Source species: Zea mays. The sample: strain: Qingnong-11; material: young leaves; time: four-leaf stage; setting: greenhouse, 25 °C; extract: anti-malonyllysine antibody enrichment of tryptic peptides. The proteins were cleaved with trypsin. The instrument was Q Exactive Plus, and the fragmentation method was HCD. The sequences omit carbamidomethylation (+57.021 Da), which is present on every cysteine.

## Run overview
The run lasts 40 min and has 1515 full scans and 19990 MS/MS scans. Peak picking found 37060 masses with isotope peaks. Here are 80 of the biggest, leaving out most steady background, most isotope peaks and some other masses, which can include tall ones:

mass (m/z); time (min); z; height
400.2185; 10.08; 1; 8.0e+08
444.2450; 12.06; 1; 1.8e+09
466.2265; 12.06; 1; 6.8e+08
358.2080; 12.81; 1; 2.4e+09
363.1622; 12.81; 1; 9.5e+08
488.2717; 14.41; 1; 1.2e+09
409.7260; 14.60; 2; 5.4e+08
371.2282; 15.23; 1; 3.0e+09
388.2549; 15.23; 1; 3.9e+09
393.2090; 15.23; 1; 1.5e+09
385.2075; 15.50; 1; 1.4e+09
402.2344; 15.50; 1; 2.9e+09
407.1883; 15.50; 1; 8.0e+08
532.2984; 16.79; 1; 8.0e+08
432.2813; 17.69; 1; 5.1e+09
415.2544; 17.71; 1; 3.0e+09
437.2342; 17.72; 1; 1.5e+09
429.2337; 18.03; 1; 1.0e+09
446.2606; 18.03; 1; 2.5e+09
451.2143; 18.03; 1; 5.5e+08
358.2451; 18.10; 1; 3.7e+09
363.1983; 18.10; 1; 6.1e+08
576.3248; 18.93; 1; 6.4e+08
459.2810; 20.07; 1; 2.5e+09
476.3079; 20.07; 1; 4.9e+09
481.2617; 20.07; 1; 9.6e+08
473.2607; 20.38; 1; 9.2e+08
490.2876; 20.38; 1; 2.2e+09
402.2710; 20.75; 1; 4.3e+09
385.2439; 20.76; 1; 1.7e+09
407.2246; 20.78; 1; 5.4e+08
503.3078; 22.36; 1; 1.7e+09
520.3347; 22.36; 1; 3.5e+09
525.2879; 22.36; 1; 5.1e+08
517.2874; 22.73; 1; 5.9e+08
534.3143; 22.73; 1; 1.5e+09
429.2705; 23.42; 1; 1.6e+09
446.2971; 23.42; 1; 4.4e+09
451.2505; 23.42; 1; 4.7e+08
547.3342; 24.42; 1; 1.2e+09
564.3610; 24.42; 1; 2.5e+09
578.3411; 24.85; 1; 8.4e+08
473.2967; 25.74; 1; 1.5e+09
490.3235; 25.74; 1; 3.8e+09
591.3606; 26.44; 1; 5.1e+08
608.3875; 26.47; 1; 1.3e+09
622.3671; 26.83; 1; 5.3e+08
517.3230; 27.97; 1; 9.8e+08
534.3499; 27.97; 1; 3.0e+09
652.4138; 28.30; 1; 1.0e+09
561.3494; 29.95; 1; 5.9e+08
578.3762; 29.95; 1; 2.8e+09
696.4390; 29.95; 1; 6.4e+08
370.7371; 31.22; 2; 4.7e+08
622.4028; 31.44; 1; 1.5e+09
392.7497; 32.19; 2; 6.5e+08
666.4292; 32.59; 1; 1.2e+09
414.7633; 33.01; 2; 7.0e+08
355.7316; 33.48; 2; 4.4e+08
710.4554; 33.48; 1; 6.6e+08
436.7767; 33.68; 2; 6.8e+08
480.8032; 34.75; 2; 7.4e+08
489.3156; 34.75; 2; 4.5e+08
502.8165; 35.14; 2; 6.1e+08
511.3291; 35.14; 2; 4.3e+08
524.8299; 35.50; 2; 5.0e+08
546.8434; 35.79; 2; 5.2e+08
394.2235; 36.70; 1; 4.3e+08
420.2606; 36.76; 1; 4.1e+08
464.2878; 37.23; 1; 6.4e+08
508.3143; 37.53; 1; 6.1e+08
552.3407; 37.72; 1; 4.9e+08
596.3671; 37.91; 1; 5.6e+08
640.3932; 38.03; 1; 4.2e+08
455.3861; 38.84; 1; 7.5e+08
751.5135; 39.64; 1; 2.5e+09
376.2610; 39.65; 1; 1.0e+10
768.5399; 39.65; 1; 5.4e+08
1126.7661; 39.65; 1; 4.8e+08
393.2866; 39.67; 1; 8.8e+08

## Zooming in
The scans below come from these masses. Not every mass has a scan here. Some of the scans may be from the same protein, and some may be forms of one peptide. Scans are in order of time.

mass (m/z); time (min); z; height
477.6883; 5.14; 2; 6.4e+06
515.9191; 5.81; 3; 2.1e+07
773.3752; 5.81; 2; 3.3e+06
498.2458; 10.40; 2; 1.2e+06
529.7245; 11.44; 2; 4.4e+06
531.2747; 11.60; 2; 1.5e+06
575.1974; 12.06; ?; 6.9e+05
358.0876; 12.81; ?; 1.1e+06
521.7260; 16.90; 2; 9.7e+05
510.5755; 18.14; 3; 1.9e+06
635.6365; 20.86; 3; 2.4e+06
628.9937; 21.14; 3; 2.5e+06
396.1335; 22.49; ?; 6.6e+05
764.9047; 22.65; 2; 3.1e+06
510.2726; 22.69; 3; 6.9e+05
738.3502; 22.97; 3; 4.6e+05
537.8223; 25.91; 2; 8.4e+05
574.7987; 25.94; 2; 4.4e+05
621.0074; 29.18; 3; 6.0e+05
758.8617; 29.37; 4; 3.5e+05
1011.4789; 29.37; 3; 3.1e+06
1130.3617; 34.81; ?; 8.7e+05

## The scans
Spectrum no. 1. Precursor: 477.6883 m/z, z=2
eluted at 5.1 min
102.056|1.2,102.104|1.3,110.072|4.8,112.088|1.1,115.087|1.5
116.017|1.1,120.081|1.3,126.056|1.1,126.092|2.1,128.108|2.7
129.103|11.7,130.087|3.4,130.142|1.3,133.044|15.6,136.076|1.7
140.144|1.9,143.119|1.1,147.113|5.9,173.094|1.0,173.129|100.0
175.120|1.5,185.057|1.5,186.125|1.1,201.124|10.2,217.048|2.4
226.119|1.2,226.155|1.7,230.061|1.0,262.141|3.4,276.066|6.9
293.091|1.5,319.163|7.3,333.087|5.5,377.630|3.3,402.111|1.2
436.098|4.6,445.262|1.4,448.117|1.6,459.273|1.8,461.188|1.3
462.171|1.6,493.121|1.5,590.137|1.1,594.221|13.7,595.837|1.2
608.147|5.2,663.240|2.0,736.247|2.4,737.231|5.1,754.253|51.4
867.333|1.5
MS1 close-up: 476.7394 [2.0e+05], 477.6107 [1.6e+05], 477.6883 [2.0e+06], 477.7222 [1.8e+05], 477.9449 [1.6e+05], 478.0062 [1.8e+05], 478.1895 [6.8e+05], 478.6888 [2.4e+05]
Assigned peaks: 147.113 = y1 +K; 262.141 = y2 +D; 319.163 = y3 +G; 594.221 = y5 +DC; 754.253 = y6 +C; 377.630 = y6 2+; 867.333 = y7 +L; 201.124 = b2 +SL; 129.103 = y1-H2O; 130.087 = y1-NH3; 461.188 = y4-H2O; 462.171 = y4-NH3; 736.247 = y6-H2O; 737.231 = y6-NH3; 173.129 = a2; 276.066 = int CD; 333.087 = int DCG; 436.098 = int CDC; 448.117 = int DCGD; 493.121 = int CDCG; 133.044 = imm. C(cam)
Candidate: SLCDCGDK [secure]
Source protein: Phosphoenolpyruvate carboxylase 1 (PEP1, P04711)

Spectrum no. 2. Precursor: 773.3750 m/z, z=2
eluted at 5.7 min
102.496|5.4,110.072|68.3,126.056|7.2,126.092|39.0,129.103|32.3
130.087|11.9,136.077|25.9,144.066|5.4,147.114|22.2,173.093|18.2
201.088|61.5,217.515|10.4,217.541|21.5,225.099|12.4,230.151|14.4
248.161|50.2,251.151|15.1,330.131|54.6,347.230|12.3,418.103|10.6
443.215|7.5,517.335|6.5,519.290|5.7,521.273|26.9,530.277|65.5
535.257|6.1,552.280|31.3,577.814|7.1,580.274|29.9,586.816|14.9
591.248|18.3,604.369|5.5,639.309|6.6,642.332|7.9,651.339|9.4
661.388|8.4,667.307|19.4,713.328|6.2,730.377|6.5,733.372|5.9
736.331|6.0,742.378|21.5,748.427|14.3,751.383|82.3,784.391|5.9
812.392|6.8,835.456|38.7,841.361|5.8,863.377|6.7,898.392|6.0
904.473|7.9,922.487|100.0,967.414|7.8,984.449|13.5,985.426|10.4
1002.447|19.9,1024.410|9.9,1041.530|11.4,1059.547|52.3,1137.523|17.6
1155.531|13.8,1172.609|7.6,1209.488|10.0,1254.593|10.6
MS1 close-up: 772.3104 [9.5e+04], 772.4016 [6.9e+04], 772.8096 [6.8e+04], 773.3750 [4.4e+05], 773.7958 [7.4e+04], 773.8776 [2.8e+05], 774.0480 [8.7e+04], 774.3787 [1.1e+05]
Assigned peaks: 147.114 = y1 +K; 248.161 = y2 +T; 347.230 = y3 +V; 201.088 = b2 +AE; 330.131 = b3 +E; 443.215 = b4 +L; 580.274 = b5 +H; 667.307 = b6 +S; 898.392 = b9 +SSG; 985.426 = b10 +S; 129.103 = y1-H2O; 130.087 = y1-NH3; 230.151 = y2-H2O; 736.331 = b7-H2O; 967.414 = b10-H2O; 173.093 = a2; 552.280 = a5; 639.309 = a6; 110.072 = imm. H
Candidate: AEELHSSSGSK[Malonyl]VTK [secure]
Source protein: Phosphoenolpyruvate carboxylase 1 (PEP1, P04711)

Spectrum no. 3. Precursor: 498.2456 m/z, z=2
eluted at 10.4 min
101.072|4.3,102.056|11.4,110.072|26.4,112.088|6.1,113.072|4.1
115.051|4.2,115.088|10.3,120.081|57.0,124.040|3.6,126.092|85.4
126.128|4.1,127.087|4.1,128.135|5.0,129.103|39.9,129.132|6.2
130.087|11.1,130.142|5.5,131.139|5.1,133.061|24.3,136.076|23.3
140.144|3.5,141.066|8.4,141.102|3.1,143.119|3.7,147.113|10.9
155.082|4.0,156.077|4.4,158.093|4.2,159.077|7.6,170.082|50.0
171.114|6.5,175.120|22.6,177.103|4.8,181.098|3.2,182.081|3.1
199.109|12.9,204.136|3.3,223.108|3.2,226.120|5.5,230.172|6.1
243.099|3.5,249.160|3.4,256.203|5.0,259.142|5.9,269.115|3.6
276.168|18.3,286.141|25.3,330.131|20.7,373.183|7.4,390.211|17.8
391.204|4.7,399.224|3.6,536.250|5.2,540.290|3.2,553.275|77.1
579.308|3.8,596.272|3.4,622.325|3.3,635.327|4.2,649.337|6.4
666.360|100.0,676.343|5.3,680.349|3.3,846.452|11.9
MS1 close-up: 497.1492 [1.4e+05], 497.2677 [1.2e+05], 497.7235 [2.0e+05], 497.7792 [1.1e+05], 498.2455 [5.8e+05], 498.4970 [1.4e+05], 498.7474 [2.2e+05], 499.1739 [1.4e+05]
Assigned peaks: 175.120 = y1 +R; 276.168 = y2 +T; 390.211 = y3 +N; 553.275 = y4 +Y; 666.360 = y5 +L; 330.131 = b2 +DK[Malonyl]; 158.093 = y1-NH3; 259.142 = y2-NH3; 373.183 = y3-NH3; 536.250 = y4-NH3; 649.337 = y5-NH3; 391.204 = int LYN; 112.088 = imm. R-NH3; 136.076 = imm. Y
Candidate: DK[Malonyl]LYNTR [secure]
Source protein: Phosphoenolpyruvate carboxylase 1 (PEP1, P04711) (or a close relative)

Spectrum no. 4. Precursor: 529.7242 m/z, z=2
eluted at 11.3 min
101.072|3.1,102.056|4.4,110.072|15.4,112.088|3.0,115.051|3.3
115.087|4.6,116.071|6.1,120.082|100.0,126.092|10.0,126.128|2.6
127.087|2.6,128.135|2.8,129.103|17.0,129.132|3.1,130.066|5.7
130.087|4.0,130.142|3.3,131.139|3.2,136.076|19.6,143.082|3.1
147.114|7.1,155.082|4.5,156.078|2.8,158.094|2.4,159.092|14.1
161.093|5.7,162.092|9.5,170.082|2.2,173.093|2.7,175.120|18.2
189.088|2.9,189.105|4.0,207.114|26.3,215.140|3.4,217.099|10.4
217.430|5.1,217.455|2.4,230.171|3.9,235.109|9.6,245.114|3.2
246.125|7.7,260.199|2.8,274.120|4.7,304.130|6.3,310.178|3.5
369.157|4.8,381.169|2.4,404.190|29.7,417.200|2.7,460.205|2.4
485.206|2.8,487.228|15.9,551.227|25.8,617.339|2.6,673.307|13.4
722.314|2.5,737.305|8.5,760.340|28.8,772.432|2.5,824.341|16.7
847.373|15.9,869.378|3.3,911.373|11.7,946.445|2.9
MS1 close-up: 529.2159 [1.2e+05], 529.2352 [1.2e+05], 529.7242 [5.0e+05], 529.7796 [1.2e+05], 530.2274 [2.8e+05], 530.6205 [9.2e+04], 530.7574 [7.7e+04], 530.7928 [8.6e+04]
Assigned peaks: 175.120 = y1 +R; 404.190 = y4 +GGD; 551.227 = y5 +M[Oxidation]; 737.305 = y6 +W; 369.157 = y6 2+; 824.341 = y7 +S; 911.373 = y8 +S; 235.109 = b2 +FS; 158.094 = y1-NH3; 487.228 = y5-CH4SO; 673.307 = y6-CH4SO; 760.340 = y7-CH4SO; 847.373 = y8-CH4SO; 217.099 = b2-H2O; 304.130 = b3-H2O; 207.114 = a2; 115.051 = int GG; 246.125 = int SW-CO; 274.120 = int SW; 112.088 = imm. R-NH3; 120.082 = imm. F; 159.092 = imm. W
Candidate: FSSWM[Oxidation]GGDR [secure]
Source protein: Phosphoenolpyruvate carboxylase 1 (PEP1, P04711) (or a close relative)

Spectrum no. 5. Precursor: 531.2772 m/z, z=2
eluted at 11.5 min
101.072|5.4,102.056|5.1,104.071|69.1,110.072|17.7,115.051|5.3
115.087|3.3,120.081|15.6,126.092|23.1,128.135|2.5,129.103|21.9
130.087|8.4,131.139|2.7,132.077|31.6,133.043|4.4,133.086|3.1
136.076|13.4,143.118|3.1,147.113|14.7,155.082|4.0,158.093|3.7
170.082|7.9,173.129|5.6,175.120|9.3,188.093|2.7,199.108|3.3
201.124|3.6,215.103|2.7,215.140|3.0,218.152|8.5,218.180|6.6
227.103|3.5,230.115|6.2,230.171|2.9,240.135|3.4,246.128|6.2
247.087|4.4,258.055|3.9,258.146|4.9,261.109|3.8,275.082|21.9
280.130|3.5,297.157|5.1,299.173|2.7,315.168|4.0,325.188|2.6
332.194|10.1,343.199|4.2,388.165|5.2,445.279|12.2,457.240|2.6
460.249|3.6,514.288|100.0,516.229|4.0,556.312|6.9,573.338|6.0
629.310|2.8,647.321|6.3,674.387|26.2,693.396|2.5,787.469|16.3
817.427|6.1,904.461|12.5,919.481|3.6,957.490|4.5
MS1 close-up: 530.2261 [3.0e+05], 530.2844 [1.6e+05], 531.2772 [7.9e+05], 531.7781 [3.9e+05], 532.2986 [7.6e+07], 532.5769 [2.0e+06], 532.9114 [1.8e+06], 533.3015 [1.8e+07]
Assigned peaks: 147.113 = y1 +K; 218.152 = y2 +A; 332.194 = y3 +N; 445.279 = y4 +L; 573.338 = y5 +Q; 674.387 = y6 +T; 787.469 = y7 +L; 275.082 = b2 +NC; 388.165 = b3 +L; 129.103 = y1-H2O; 130.087 = y1-NH3; 201.124 = y2-NH3; 315.168 = y3-NH3; 556.312 = y5-NH3; 258.055 = b2-NH3; 247.087 = a2; 299.173 = int LNA; 325.188 = int LTQ-H2O; 343.199 = int LTQ; 457.240 = int TQLN; 101.072 = imm. Q; 133.043 = imm. C(cam)
Candidate: NCLTQLNAK [secure]
Source protein: Phosphoenolpyruvate carboxylase 1 (PEP1, P04711)

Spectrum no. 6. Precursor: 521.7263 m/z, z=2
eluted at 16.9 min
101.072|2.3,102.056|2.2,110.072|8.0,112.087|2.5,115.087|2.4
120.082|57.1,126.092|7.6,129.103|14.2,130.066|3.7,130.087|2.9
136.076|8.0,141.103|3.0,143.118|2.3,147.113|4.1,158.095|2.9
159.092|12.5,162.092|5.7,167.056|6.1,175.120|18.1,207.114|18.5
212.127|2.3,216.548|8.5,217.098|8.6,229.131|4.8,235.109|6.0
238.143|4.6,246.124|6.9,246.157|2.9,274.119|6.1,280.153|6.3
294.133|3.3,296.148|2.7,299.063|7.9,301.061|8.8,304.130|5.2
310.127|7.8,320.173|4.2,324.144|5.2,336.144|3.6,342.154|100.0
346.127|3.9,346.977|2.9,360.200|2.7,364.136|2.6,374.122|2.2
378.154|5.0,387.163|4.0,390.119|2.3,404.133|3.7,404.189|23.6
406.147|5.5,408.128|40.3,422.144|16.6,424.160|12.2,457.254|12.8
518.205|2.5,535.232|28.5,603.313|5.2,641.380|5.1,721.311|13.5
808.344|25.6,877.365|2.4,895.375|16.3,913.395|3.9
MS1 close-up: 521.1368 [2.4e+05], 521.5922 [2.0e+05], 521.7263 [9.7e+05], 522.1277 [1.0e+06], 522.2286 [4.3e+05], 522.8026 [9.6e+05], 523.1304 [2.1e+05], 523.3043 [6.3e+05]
Relative to scan 4, this peptide measures about 16.00 Da lighter. Shared peaks include scan 4's b2, y1 and y4. Shifted by that mass: that scan's y5 to 535.232, y6 to 721.311, y7 to 808.344, y8 to 895.375.
Assigned peaks: 175.120 = y1 +R; 404.189 = y4 +GGD; 535.232 = y5 +M; 721.311 = y6 +W; 808.344 = y7 +S; 895.375 = y8 +S; 235.109 = b2 +FS; 158.095 = y1-NH3; 387.163 = y4-NH3; 518.205 = y5-NH3; 877.365 = y8-H2O; 217.098 = b2-H2O; 304.130 = b3-H2O; 207.114 = a2; 112.087 = imm. R-NH3; 120.082 = imm. F; 159.092 = imm. W
Candidate: FSSWMGGDR [secure]
Source protein: Phosphoenolpyruvate carboxylase 1 (PEP1, P04711) (or a close relative)

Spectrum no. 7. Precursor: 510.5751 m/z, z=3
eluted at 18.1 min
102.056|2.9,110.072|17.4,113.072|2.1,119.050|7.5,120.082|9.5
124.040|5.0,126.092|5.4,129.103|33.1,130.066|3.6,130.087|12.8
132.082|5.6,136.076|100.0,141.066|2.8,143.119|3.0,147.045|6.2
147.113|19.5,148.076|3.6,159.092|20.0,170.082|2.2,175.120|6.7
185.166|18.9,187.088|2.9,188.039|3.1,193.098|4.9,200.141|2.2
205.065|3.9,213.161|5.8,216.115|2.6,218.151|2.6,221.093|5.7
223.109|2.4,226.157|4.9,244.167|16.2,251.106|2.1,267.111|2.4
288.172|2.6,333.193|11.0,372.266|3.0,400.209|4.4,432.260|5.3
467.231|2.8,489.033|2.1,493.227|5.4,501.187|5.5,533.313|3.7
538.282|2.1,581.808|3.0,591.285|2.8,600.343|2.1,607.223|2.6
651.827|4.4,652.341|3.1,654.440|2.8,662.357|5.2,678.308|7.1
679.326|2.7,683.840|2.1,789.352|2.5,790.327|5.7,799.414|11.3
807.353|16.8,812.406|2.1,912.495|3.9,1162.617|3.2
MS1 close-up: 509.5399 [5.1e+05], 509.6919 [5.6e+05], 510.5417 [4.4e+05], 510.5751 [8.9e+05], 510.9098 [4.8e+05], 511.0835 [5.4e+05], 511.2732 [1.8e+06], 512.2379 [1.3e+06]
Assigned peaks: 147.113 = y1 +K; 333.193 = y2 +W; 432.260 = y3 +V; 533.313 = y4 +T; 662.357 = y5 +E; 799.414 = y6 +H; 400.209 = y6 2+; 912.495 = y7 +I; 538.282 = y8 2+ +Y; 1162.617 = y9 +S; 581.808 = y9 2+; 683.840 = y11 2+ +GM[Oxidation]; 221.093 = b2 +YG; 129.103 = y1-H2O; 130.087 = y1-NH3; 651.827 = y11-CH4SO 2+; 193.098 = a2; 205.065 = int GM[Oxidation]; 223.109 = int SY-CO; 251.106 = int SY; 267.111 = int HE; 467.231 = int HETV; 102.056 = imm. E; 110.072 = imm. H; 136.076 = imm. Y; 159.092 = imm. W
Candidate: YGM[Oxidation]SYIHETVWK [secure]
Source protein: Phosphoenolpyruvate carboxylase 1 (PEP1, P04711)

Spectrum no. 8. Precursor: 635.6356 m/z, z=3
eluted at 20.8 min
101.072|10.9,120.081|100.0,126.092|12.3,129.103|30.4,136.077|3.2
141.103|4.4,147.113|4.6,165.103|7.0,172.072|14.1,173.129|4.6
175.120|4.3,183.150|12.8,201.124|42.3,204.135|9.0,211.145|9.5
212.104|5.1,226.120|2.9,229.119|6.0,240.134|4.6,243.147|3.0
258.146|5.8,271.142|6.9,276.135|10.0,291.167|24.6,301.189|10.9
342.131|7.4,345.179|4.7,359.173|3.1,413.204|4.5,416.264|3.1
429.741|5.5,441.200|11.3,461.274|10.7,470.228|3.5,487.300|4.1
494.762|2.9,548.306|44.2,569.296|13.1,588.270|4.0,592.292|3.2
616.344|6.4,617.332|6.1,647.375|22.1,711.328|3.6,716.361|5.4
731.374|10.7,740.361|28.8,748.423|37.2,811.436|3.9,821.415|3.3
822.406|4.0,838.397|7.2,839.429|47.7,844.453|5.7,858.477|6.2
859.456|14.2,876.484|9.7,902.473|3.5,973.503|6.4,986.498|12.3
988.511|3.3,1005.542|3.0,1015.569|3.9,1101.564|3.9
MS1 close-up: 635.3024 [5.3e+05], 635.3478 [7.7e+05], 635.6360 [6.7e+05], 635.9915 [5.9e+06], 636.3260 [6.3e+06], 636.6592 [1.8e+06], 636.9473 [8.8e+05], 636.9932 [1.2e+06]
Assigned peaks: 175.120 = y1 +R; 416.264 = y3 +LQ; 487.300 = y4 +A; 616.344 = y5 +E; 731.374 = y6 +D; 844.453 = y7 +L; 973.503 = y8 +E; 1101.564 = y9 +Q; 838.397 = y14 2+; 229.119 = b2 +DI; 201.124 = a2; 101.072 = imm. Q
Candidate: DITDDDKQELDEALQR as its M+1 isotope [probable]
Source protein: Phosphoenolpyruvate carboxylase 1 (PEP1, P04711)

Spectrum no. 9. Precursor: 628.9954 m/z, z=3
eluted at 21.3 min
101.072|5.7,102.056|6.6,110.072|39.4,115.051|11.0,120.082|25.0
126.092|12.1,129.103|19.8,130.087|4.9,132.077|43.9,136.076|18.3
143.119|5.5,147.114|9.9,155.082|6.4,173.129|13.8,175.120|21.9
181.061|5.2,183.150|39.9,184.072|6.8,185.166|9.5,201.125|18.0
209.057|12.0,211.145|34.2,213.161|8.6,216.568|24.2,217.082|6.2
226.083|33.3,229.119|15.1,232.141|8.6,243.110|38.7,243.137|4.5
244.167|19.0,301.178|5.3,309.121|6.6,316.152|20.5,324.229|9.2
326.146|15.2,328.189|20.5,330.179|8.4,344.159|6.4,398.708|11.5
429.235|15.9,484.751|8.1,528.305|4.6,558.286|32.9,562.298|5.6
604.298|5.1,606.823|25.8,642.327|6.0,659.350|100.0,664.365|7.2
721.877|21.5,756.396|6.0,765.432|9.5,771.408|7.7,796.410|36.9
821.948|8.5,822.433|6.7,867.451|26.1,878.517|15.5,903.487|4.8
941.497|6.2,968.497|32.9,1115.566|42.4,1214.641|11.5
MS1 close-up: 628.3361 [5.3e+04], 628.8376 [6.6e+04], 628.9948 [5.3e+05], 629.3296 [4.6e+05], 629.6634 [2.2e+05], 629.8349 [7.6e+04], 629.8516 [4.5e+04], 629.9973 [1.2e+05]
Assigned peaks: 175.120 = y1 +R; 562.298 = y5; 659.350 = y6 +P; 330.179 = y6 2+; 796.410 = y7 +H; 398.708 = y7 2+; 867.451 = y8 +A; 968.497 = y9 +T; 484.751 = y9 2+; 1115.566 = y10 +F; 558.286 = y10 2+; 1214.641 = y11 +V; 664.365 = y12 2+ +L; 721.877 = y13 2+ +D; 771.408 = y14 2+ +V; 243.110 = b2 +NQ; 344.159 = b3 +T; 642.327 = y6-NH3; 226.083 = b2-NH3; 326.146 = b3-H2O; 173.129 = int TV-CO; 185.166 = int LV-CO; 201.125 = int TV; 213.161 = int LV; 229.119 = int DL; 316.152 = int TVD; 328.189 = int VDL; 429.235 = int TVDL; 101.072 = imm. Q; 110.072 = imm. H; 120.082 = imm. F
Candidate: NQTVDLVFTAHPTQSAR [secure]
Source protein: Phosphoenolpyruvate carboxylase 1 (PEP1, P04711)

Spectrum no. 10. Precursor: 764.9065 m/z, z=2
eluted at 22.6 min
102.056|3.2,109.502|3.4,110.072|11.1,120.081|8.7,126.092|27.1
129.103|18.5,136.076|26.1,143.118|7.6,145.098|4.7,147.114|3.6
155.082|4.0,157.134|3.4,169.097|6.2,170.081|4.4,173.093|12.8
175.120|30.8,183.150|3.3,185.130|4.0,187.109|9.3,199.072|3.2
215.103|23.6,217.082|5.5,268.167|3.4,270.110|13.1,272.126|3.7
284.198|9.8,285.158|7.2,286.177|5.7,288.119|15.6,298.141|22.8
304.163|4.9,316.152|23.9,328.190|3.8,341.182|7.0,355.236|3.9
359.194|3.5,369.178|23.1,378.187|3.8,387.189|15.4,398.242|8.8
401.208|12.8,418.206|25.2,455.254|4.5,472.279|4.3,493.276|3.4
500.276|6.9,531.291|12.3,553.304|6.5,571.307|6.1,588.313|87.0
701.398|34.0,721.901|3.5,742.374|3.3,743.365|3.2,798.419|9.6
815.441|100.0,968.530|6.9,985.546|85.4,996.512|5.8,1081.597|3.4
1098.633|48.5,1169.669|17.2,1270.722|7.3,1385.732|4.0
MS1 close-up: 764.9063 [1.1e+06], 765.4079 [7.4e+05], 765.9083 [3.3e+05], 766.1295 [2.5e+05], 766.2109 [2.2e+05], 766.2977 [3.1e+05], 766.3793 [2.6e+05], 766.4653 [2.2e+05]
Assigned peaks: 175.120 = y1 +R; 304.163 = y2 +E; 418.206 = y3 +N; 531.291 = y4 +I; 588.313 = y5 +G; 701.398 = y6 +I; 815.441 = y7 +N; 215.103 = b2 +VD; 316.152 = b3 +T; 387.189 = b4 +A; 500.276 = b5 +L; 798.419 = y7-NH3; 298.141 = b3-H2O; 369.178 = b4-H2O; 187.109 = a2; 359.194 = a4; 472.279 = a5; 145.098 = int TA-CO; 155.082 = int TA-H2O; 157.134 = int AL-CO; 173.093 = int TA; 185.130 = int AL; 199.072 = int DT-H2O; 217.082 = int DT; 268.167 = int TAL-H2O; 270.110 = int DTA-H2O; 284.198 = int IGI; 285.158 = int NIG; 286.177 = int TAL; 288.119 = int DTA; 328.190 = int LK[Malonyl]; 398.242 = int NIGI; 401.208 = int DTAL; 102.056 = imm. E
Candidate: VDTALK[Malonyl]NIGINER [secure]
Source protein: Phosphoenolpyruvate carboxylase 1 (PEP1, P04711) (or a close relative)

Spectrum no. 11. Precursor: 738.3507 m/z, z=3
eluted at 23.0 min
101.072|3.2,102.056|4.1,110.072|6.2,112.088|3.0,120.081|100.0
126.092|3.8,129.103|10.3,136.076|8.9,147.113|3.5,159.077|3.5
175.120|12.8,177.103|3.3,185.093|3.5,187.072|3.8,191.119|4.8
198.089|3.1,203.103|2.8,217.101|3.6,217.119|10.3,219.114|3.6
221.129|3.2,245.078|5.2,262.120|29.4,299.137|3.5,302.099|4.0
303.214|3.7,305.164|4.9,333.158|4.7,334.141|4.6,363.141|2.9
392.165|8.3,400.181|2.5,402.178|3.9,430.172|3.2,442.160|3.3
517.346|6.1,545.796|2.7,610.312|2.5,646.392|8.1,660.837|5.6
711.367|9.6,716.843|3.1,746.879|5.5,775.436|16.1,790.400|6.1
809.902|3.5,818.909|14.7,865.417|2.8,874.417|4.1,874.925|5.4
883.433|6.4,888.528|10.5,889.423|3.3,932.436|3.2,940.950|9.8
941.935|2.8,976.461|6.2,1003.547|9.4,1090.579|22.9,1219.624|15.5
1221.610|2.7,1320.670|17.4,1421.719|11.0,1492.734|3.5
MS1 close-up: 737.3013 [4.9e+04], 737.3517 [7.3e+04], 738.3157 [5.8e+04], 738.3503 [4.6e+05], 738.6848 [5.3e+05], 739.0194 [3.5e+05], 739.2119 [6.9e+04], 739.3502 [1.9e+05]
Assigned peaks: 175.120 = y1 +R; 303.214 = y2 +K; 517.346 = y4 +TL; 646.392 = y5 +E; 775.436 = y6 +E; 888.528 = y7 +I; 1003.547 = y8 +D; 1090.579 = y9 +S; 545.796 = y9 2+; 1219.624 = y10 +E; 610.312 = y10 2+; 1320.670 = y11 +T; 660.837 = y11 2+; 1421.719 = y12 +T; 711.367 = y12 2+; 1492.734 = y13 +A; 746.879 = y13 2+; 790.400 = y14 2+ +S; 818.909 = y15 2+ +G; 883.433 = y16 2+ +E; 940.950 = y17 2+ +D; 976.461 = y18 2+ +A; 262.120 = b3 +GGF; 333.158 = b4 +A; 809.902 = y15-H2O 2+; 874.417 = y16-H2O 2+; 874.925 = y16-NH3 2+; 932.436 = y17-NH3 2+; 430.172 = b5-H2O; 305.164 = a4; 159.077 = int SA; 185.093 = int TT-H2O; 187.072 = int AD; 191.119 = int FA-CO; 203.103 = int TT; 219.114 = int FA; 245.078 = int DE; 302.099 = int DEG; 334.141 = int FAD; 102.056 = imm. E; 112.088 = imm. R-NH3; 120.081 = imm. F
Candidate: GGFADEGSATTESDIEETLKR [secure]
Source protein: Phosphoenolpyruvate carboxylase 1 (PEP1, P04711)

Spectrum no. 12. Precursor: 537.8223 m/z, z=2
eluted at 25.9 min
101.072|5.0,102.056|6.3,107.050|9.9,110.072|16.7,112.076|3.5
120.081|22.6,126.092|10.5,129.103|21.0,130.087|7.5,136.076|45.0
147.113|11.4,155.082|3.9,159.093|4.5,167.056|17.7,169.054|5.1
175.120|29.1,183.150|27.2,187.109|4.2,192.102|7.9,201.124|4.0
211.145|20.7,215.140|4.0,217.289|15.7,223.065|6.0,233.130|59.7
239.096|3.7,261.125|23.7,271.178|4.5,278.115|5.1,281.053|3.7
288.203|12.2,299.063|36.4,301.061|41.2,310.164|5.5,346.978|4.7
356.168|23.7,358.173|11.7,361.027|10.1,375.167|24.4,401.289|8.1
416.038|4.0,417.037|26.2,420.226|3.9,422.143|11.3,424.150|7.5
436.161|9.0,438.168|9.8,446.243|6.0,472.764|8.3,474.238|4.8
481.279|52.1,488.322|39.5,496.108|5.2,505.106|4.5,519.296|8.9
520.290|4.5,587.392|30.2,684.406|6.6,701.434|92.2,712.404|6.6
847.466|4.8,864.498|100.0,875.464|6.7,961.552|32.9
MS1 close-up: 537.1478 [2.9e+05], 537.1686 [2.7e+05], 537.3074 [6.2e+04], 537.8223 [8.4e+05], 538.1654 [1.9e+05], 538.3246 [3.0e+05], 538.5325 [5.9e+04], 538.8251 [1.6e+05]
Assigned peaks: 175.120 = y1 +R; 288.203 = y2 +I; 401.289 = y3 +L; 488.322 = y4 +S; 587.392 = y5 +V; 701.434 = y6 +N; 864.498 = y7 +Y; 961.552 = y8 +P; 481.279 = y8 2+; 211.145 = b2 +LP; 271.178 = y2-NH3; 684.406 = y6-NH3; 847.466 = y7-NH3; 472.764 = y8-NH3 2+; 183.150 = a2; 187.109 = int VS; 201.124 = int SL; 233.130 = int PY-CO; 261.125 = int PY; 278.115 = int YN; 375.167 = int PYN; 474.238 = int PYNV; 136.076 = imm. Y
Candidate: LPYNVSLIR [secure]
Source protein: Phosphoenolpyruvate carboxylase 1 (PEP1, P04711)

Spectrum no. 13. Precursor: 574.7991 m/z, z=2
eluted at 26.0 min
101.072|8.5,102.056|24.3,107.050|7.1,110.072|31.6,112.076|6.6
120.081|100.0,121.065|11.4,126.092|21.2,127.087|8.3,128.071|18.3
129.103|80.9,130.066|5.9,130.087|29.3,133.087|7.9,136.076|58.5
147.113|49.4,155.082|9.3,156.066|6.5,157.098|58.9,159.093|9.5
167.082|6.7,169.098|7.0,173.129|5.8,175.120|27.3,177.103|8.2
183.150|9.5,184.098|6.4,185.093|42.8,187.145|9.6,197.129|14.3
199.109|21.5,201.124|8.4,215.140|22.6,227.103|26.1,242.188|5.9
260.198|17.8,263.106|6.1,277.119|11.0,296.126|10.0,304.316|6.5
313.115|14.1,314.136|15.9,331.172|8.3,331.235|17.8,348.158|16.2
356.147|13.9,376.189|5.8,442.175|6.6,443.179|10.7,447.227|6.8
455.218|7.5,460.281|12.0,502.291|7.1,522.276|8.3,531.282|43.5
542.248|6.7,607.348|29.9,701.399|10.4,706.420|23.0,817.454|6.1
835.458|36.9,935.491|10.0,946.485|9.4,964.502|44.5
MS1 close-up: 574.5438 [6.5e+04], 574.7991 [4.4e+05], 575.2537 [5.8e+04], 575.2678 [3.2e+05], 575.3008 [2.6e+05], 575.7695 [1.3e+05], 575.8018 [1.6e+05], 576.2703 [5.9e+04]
Assigned peaks: 147.113 = y1 +K; 260.198 = y2 +L; 331.235 = y3 +A; 460.281 = y4 +E; 607.348 = y5 +F; 706.420 = y6 +V; 835.458 = y7 +E; 964.502 = y8 +E; 531.282 = y9 2+ +P; 185.093 = b2 +SP; 314.136 = b3 +E; 443.179 = b4 +E; 542.248 = b5 +V; 129.103 = y1-H2O; 130.087 = y1-NH3; 242.188 = y2-H2O; 817.454 = y7-H2O; 946.485 = y8-H2O; 522.276 = y9-H2O 2+; 167.082 = b2-H2O; 296.126 = b3-H2O; 157.098 = a2; 199.109 = int PE-CO; 227.103 = int PE; 277.119 = int FE; 348.158 = int FEA; 356.147 = int PEE; 376.189 = int EVF; 447.227 = int VFEA; 455.218 = int PEEV; 102.056 = imm. E; 120.081 = imm. F
Candidate: SPEEVFEALK [secure]
Source protein: Phosphoenolpyruvate carboxylase 1 (PEP1, P04711)

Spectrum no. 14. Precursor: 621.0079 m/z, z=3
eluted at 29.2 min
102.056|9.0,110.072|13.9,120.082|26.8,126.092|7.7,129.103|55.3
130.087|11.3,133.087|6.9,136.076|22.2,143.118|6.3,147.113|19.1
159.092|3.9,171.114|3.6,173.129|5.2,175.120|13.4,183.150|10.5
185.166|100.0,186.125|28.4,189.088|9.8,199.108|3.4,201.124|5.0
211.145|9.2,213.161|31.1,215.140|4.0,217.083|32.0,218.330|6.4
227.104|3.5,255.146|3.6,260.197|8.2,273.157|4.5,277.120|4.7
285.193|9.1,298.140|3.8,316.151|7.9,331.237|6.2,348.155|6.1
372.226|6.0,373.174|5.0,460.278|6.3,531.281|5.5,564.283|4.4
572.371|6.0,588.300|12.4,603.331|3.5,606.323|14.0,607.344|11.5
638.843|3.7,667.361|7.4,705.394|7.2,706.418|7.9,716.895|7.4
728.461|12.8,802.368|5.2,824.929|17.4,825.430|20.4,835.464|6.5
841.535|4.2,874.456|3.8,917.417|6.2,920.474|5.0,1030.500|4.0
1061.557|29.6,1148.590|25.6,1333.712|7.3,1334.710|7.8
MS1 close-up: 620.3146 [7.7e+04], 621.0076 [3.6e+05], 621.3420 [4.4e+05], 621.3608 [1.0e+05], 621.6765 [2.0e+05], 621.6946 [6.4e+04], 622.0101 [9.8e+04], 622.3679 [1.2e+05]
Relative to scan 13, this peptide measures about 712.42 Da heavier. The peaks in common include that scan's y1, y2, y3, y4, y5, y6, y7 and y9 2+.
Assigned peaks: 147.113 = y1 +K; 260.197 = y2 +L; 331.237 = y3 +A; 460.278 = y4 +E; 607.344 = y5 +F; 706.418 = y6 +V; 835.464 = y7 +E; 1061.557 = y9 +PE; 531.281 = y9 2+; 1148.590 = y10 +S; 638.843 = y11 2+ +K; 1333.712 = y12 +G; 667.361 = y12 2+; 716.895 = y13 2+ +V; 824.929 = y15 2+ +SE; 874.456 = y16 2+ +V; 213.161 = b2 +LV; 129.103 = y1-H2O; 130.087 = y1-NH3; 185.166 = a2; 186.125 = int GK; 189.088 = int SE-CO; 199.108 = int PE-CO; 217.083 = int SE; 227.104 = int PE; 255.146 = int GKS-H2O; 273.157 = int GKS; 277.120 = int FE; 285.193 = int VGK; 298.140 = int VSE-H2O; 316.151 = int VSE; 348.155 = int FEA; 372.226 = int VGKS; 373.174 = int SEVG; 102.056 = imm. E; 120.082 = imm. F; 825.430 = y15 2+ 13C; 1334.710 = y12 13C
Candidate: LVSEVGKSPEEVFEALK [secure]
Source protein: Phosphoenolpyruvate carboxylase 1 (PEP1, P04711)

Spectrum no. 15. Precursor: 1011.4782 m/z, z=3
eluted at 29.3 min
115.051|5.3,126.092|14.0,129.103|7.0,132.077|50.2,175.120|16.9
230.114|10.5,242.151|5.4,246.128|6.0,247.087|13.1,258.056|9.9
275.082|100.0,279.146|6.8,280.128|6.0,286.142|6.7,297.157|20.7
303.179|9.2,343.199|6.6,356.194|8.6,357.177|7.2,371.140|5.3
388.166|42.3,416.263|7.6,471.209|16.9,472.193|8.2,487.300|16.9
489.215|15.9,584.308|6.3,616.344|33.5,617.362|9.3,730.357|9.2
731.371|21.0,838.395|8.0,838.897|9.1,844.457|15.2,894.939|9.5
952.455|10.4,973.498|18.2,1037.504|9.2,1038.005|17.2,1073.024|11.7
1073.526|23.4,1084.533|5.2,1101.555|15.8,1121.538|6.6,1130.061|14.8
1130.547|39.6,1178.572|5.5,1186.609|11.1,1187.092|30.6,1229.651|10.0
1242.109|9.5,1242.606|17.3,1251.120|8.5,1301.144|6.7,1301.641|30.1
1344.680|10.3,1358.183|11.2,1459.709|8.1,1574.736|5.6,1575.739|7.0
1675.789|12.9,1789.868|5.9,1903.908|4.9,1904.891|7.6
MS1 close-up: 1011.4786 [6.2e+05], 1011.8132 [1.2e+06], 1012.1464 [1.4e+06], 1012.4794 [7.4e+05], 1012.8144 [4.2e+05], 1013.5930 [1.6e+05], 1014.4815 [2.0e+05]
Assigned peaks: 175.120 = y1 +R; 303.179 = y2 +Q; 416.263 = y3 +L; 487.300 = y4 +A; 616.344 = y5 +E; 731.371 = y6 +D; 844.457 = y7 +L; 973.498 = y8 +E; 1101.555 = y9 +Q; 1229.651 = y10 +K; 1344.680 = y11 +D; 1459.709 = y12 +D; 1574.736 = y13 +D; 1675.789 = y14 +T; 838.395 = y14 2+; 894.939 = y15 2+ +I; 1903.908 = y16 +D; 952.455 = y16 2+; 275.082 = b2 +NC; 388.166 = b3 +L; 489.215 = b4 +T; 730.357 = b6 +QL; 1084.533 = y9-NH3; 258.056 = b2-NH3; 371.140 = b3-NH3; 472.193 = b4-NH3; 247.087 = a2; 230.114 = int TQ; 242.151 = int QL; 286.142 = int AK[Malonyl]; 343.199 = int LTQ; 356.194 = int QLN; 838.897 = y14 2+ 13C; 1575.739 = y13 13C; 1904.891 = y16 13C
Candidate: NCLTQLNAK[Malonyl]DITDDDKQELDEALQR [secure]
Source protein: Phosphoenolpyruvate carboxylase 1 (PEP1, P04711)

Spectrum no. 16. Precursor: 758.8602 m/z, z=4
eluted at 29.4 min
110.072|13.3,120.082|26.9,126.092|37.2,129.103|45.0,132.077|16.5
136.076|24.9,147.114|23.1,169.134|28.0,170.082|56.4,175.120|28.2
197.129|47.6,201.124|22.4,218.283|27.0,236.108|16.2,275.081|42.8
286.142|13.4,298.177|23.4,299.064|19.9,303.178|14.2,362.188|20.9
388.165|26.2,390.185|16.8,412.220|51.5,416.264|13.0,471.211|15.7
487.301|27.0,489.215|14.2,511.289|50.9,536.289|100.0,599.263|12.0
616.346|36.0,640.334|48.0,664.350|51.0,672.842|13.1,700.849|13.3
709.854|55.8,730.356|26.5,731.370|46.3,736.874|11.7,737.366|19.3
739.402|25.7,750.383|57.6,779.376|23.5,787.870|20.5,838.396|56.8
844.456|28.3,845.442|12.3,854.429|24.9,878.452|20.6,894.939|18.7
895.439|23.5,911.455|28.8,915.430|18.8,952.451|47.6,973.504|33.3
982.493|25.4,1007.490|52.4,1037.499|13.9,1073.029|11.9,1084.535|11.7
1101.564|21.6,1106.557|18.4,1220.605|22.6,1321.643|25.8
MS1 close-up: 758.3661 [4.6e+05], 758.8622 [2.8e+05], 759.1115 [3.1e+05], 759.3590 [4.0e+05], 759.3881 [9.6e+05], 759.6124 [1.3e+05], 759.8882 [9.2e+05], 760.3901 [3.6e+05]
The same neutral mass as scan 15, at another charge and at about the same time. Recurring here: scan 15's y5, y6, y7, y8, y9, y14 2+, y15 2+ and y16 2+.
Assigned peaks: 175.120 = y1 +R; 303.178 = y2 +Q; 416.264 = y3 +L; 487.301 = y4 +A; 616.346 = y5 +E; 731.370 = y6 +D; 844.456 = y7 +L; 973.504 = y8 +E; 1101.564 = y9 +Q; 672.842 = y11 2+ +DK; 787.870 = y13 2+ +DD; 838.396 = y14 2+ +T; 894.939 = y15 2+ +I; 952.451 = y16 2+ +D; 275.081 = b2 +NC; 388.165 = b3 +L; 489.215 = b4 +T; 730.356 = b6 +QL; 915.430 = b8 +NA; 1084.535 = y9-NH3; 599.263 = b5-H2O; 895.439 = y15 2+ 13C
Candidate: NCLTQLNAK[Malonyl]DITDDDKQELDEALQR [secure]
Source protein: Phosphoenolpyruvate carboxylase 1 (PEP1, P04711)

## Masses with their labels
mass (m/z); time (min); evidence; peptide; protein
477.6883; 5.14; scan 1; SLCDCGDK; PEP1
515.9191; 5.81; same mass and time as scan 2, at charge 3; AEELHSSSGSK[Malonyl]VTK; PEP1
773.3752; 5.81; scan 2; AEELHSSSGSK[Malonyl]VTK; PEP1
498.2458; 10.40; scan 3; DK[Malonyl]LYNTR; PEP1 (or a close relative)
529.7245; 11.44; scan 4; FSSWM[Oxidation]GGDR; PEP1 (or a close relative)
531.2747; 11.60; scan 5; NCLTQLNAK; PEP1
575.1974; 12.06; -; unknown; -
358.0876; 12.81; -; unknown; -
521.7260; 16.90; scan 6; FSSWMGGDR; PEP1 (or a close relative)
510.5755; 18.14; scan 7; YGM[Oxidation]SYIHETVWK; PEP1
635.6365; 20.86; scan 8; DITDDDKQELDEALQR as its M+1 isotope; PEP1
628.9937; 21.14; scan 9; NQTVDLVFTAHPTQSAR; PEP1
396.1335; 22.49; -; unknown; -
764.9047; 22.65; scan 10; VDTALK[Malonyl]NIGINER; PEP1 (or a close relative)
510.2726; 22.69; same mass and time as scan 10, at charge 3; VDTALK[Malonyl]NIGINER; PEP1 (or a close relative)
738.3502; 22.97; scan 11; GGFADEGSATTESDIEETLKR; PEP1
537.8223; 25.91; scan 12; LPYNVSLIR; PEP1
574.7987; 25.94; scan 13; SPEEVFEALK; PEP1
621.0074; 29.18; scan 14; LVSEVGKSPEEVFEALK; PEP1
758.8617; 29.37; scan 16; NCLTQLNAK[Malonyl]DITDDDKQELDEALQR; PEP1
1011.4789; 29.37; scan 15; NCLTQLNAK[Malonyl]DITDDDKQELDEALQR; PEP1
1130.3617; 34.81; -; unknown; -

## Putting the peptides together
- Scans 1, 2, 3, 4, 5, 6, 7, 8, 9, 10, 11, 12, 13, 14, 15 and 16: 14 peptides of Phosphoenolpyruvate carboxylase 1 (PEP1, P04711). These scans cover residues 129-183, 195-219, 243-254, 263-293, 343-356, 380-386 and 422-429 of its 970 residues. 3 of the peptides could also come from a close relative.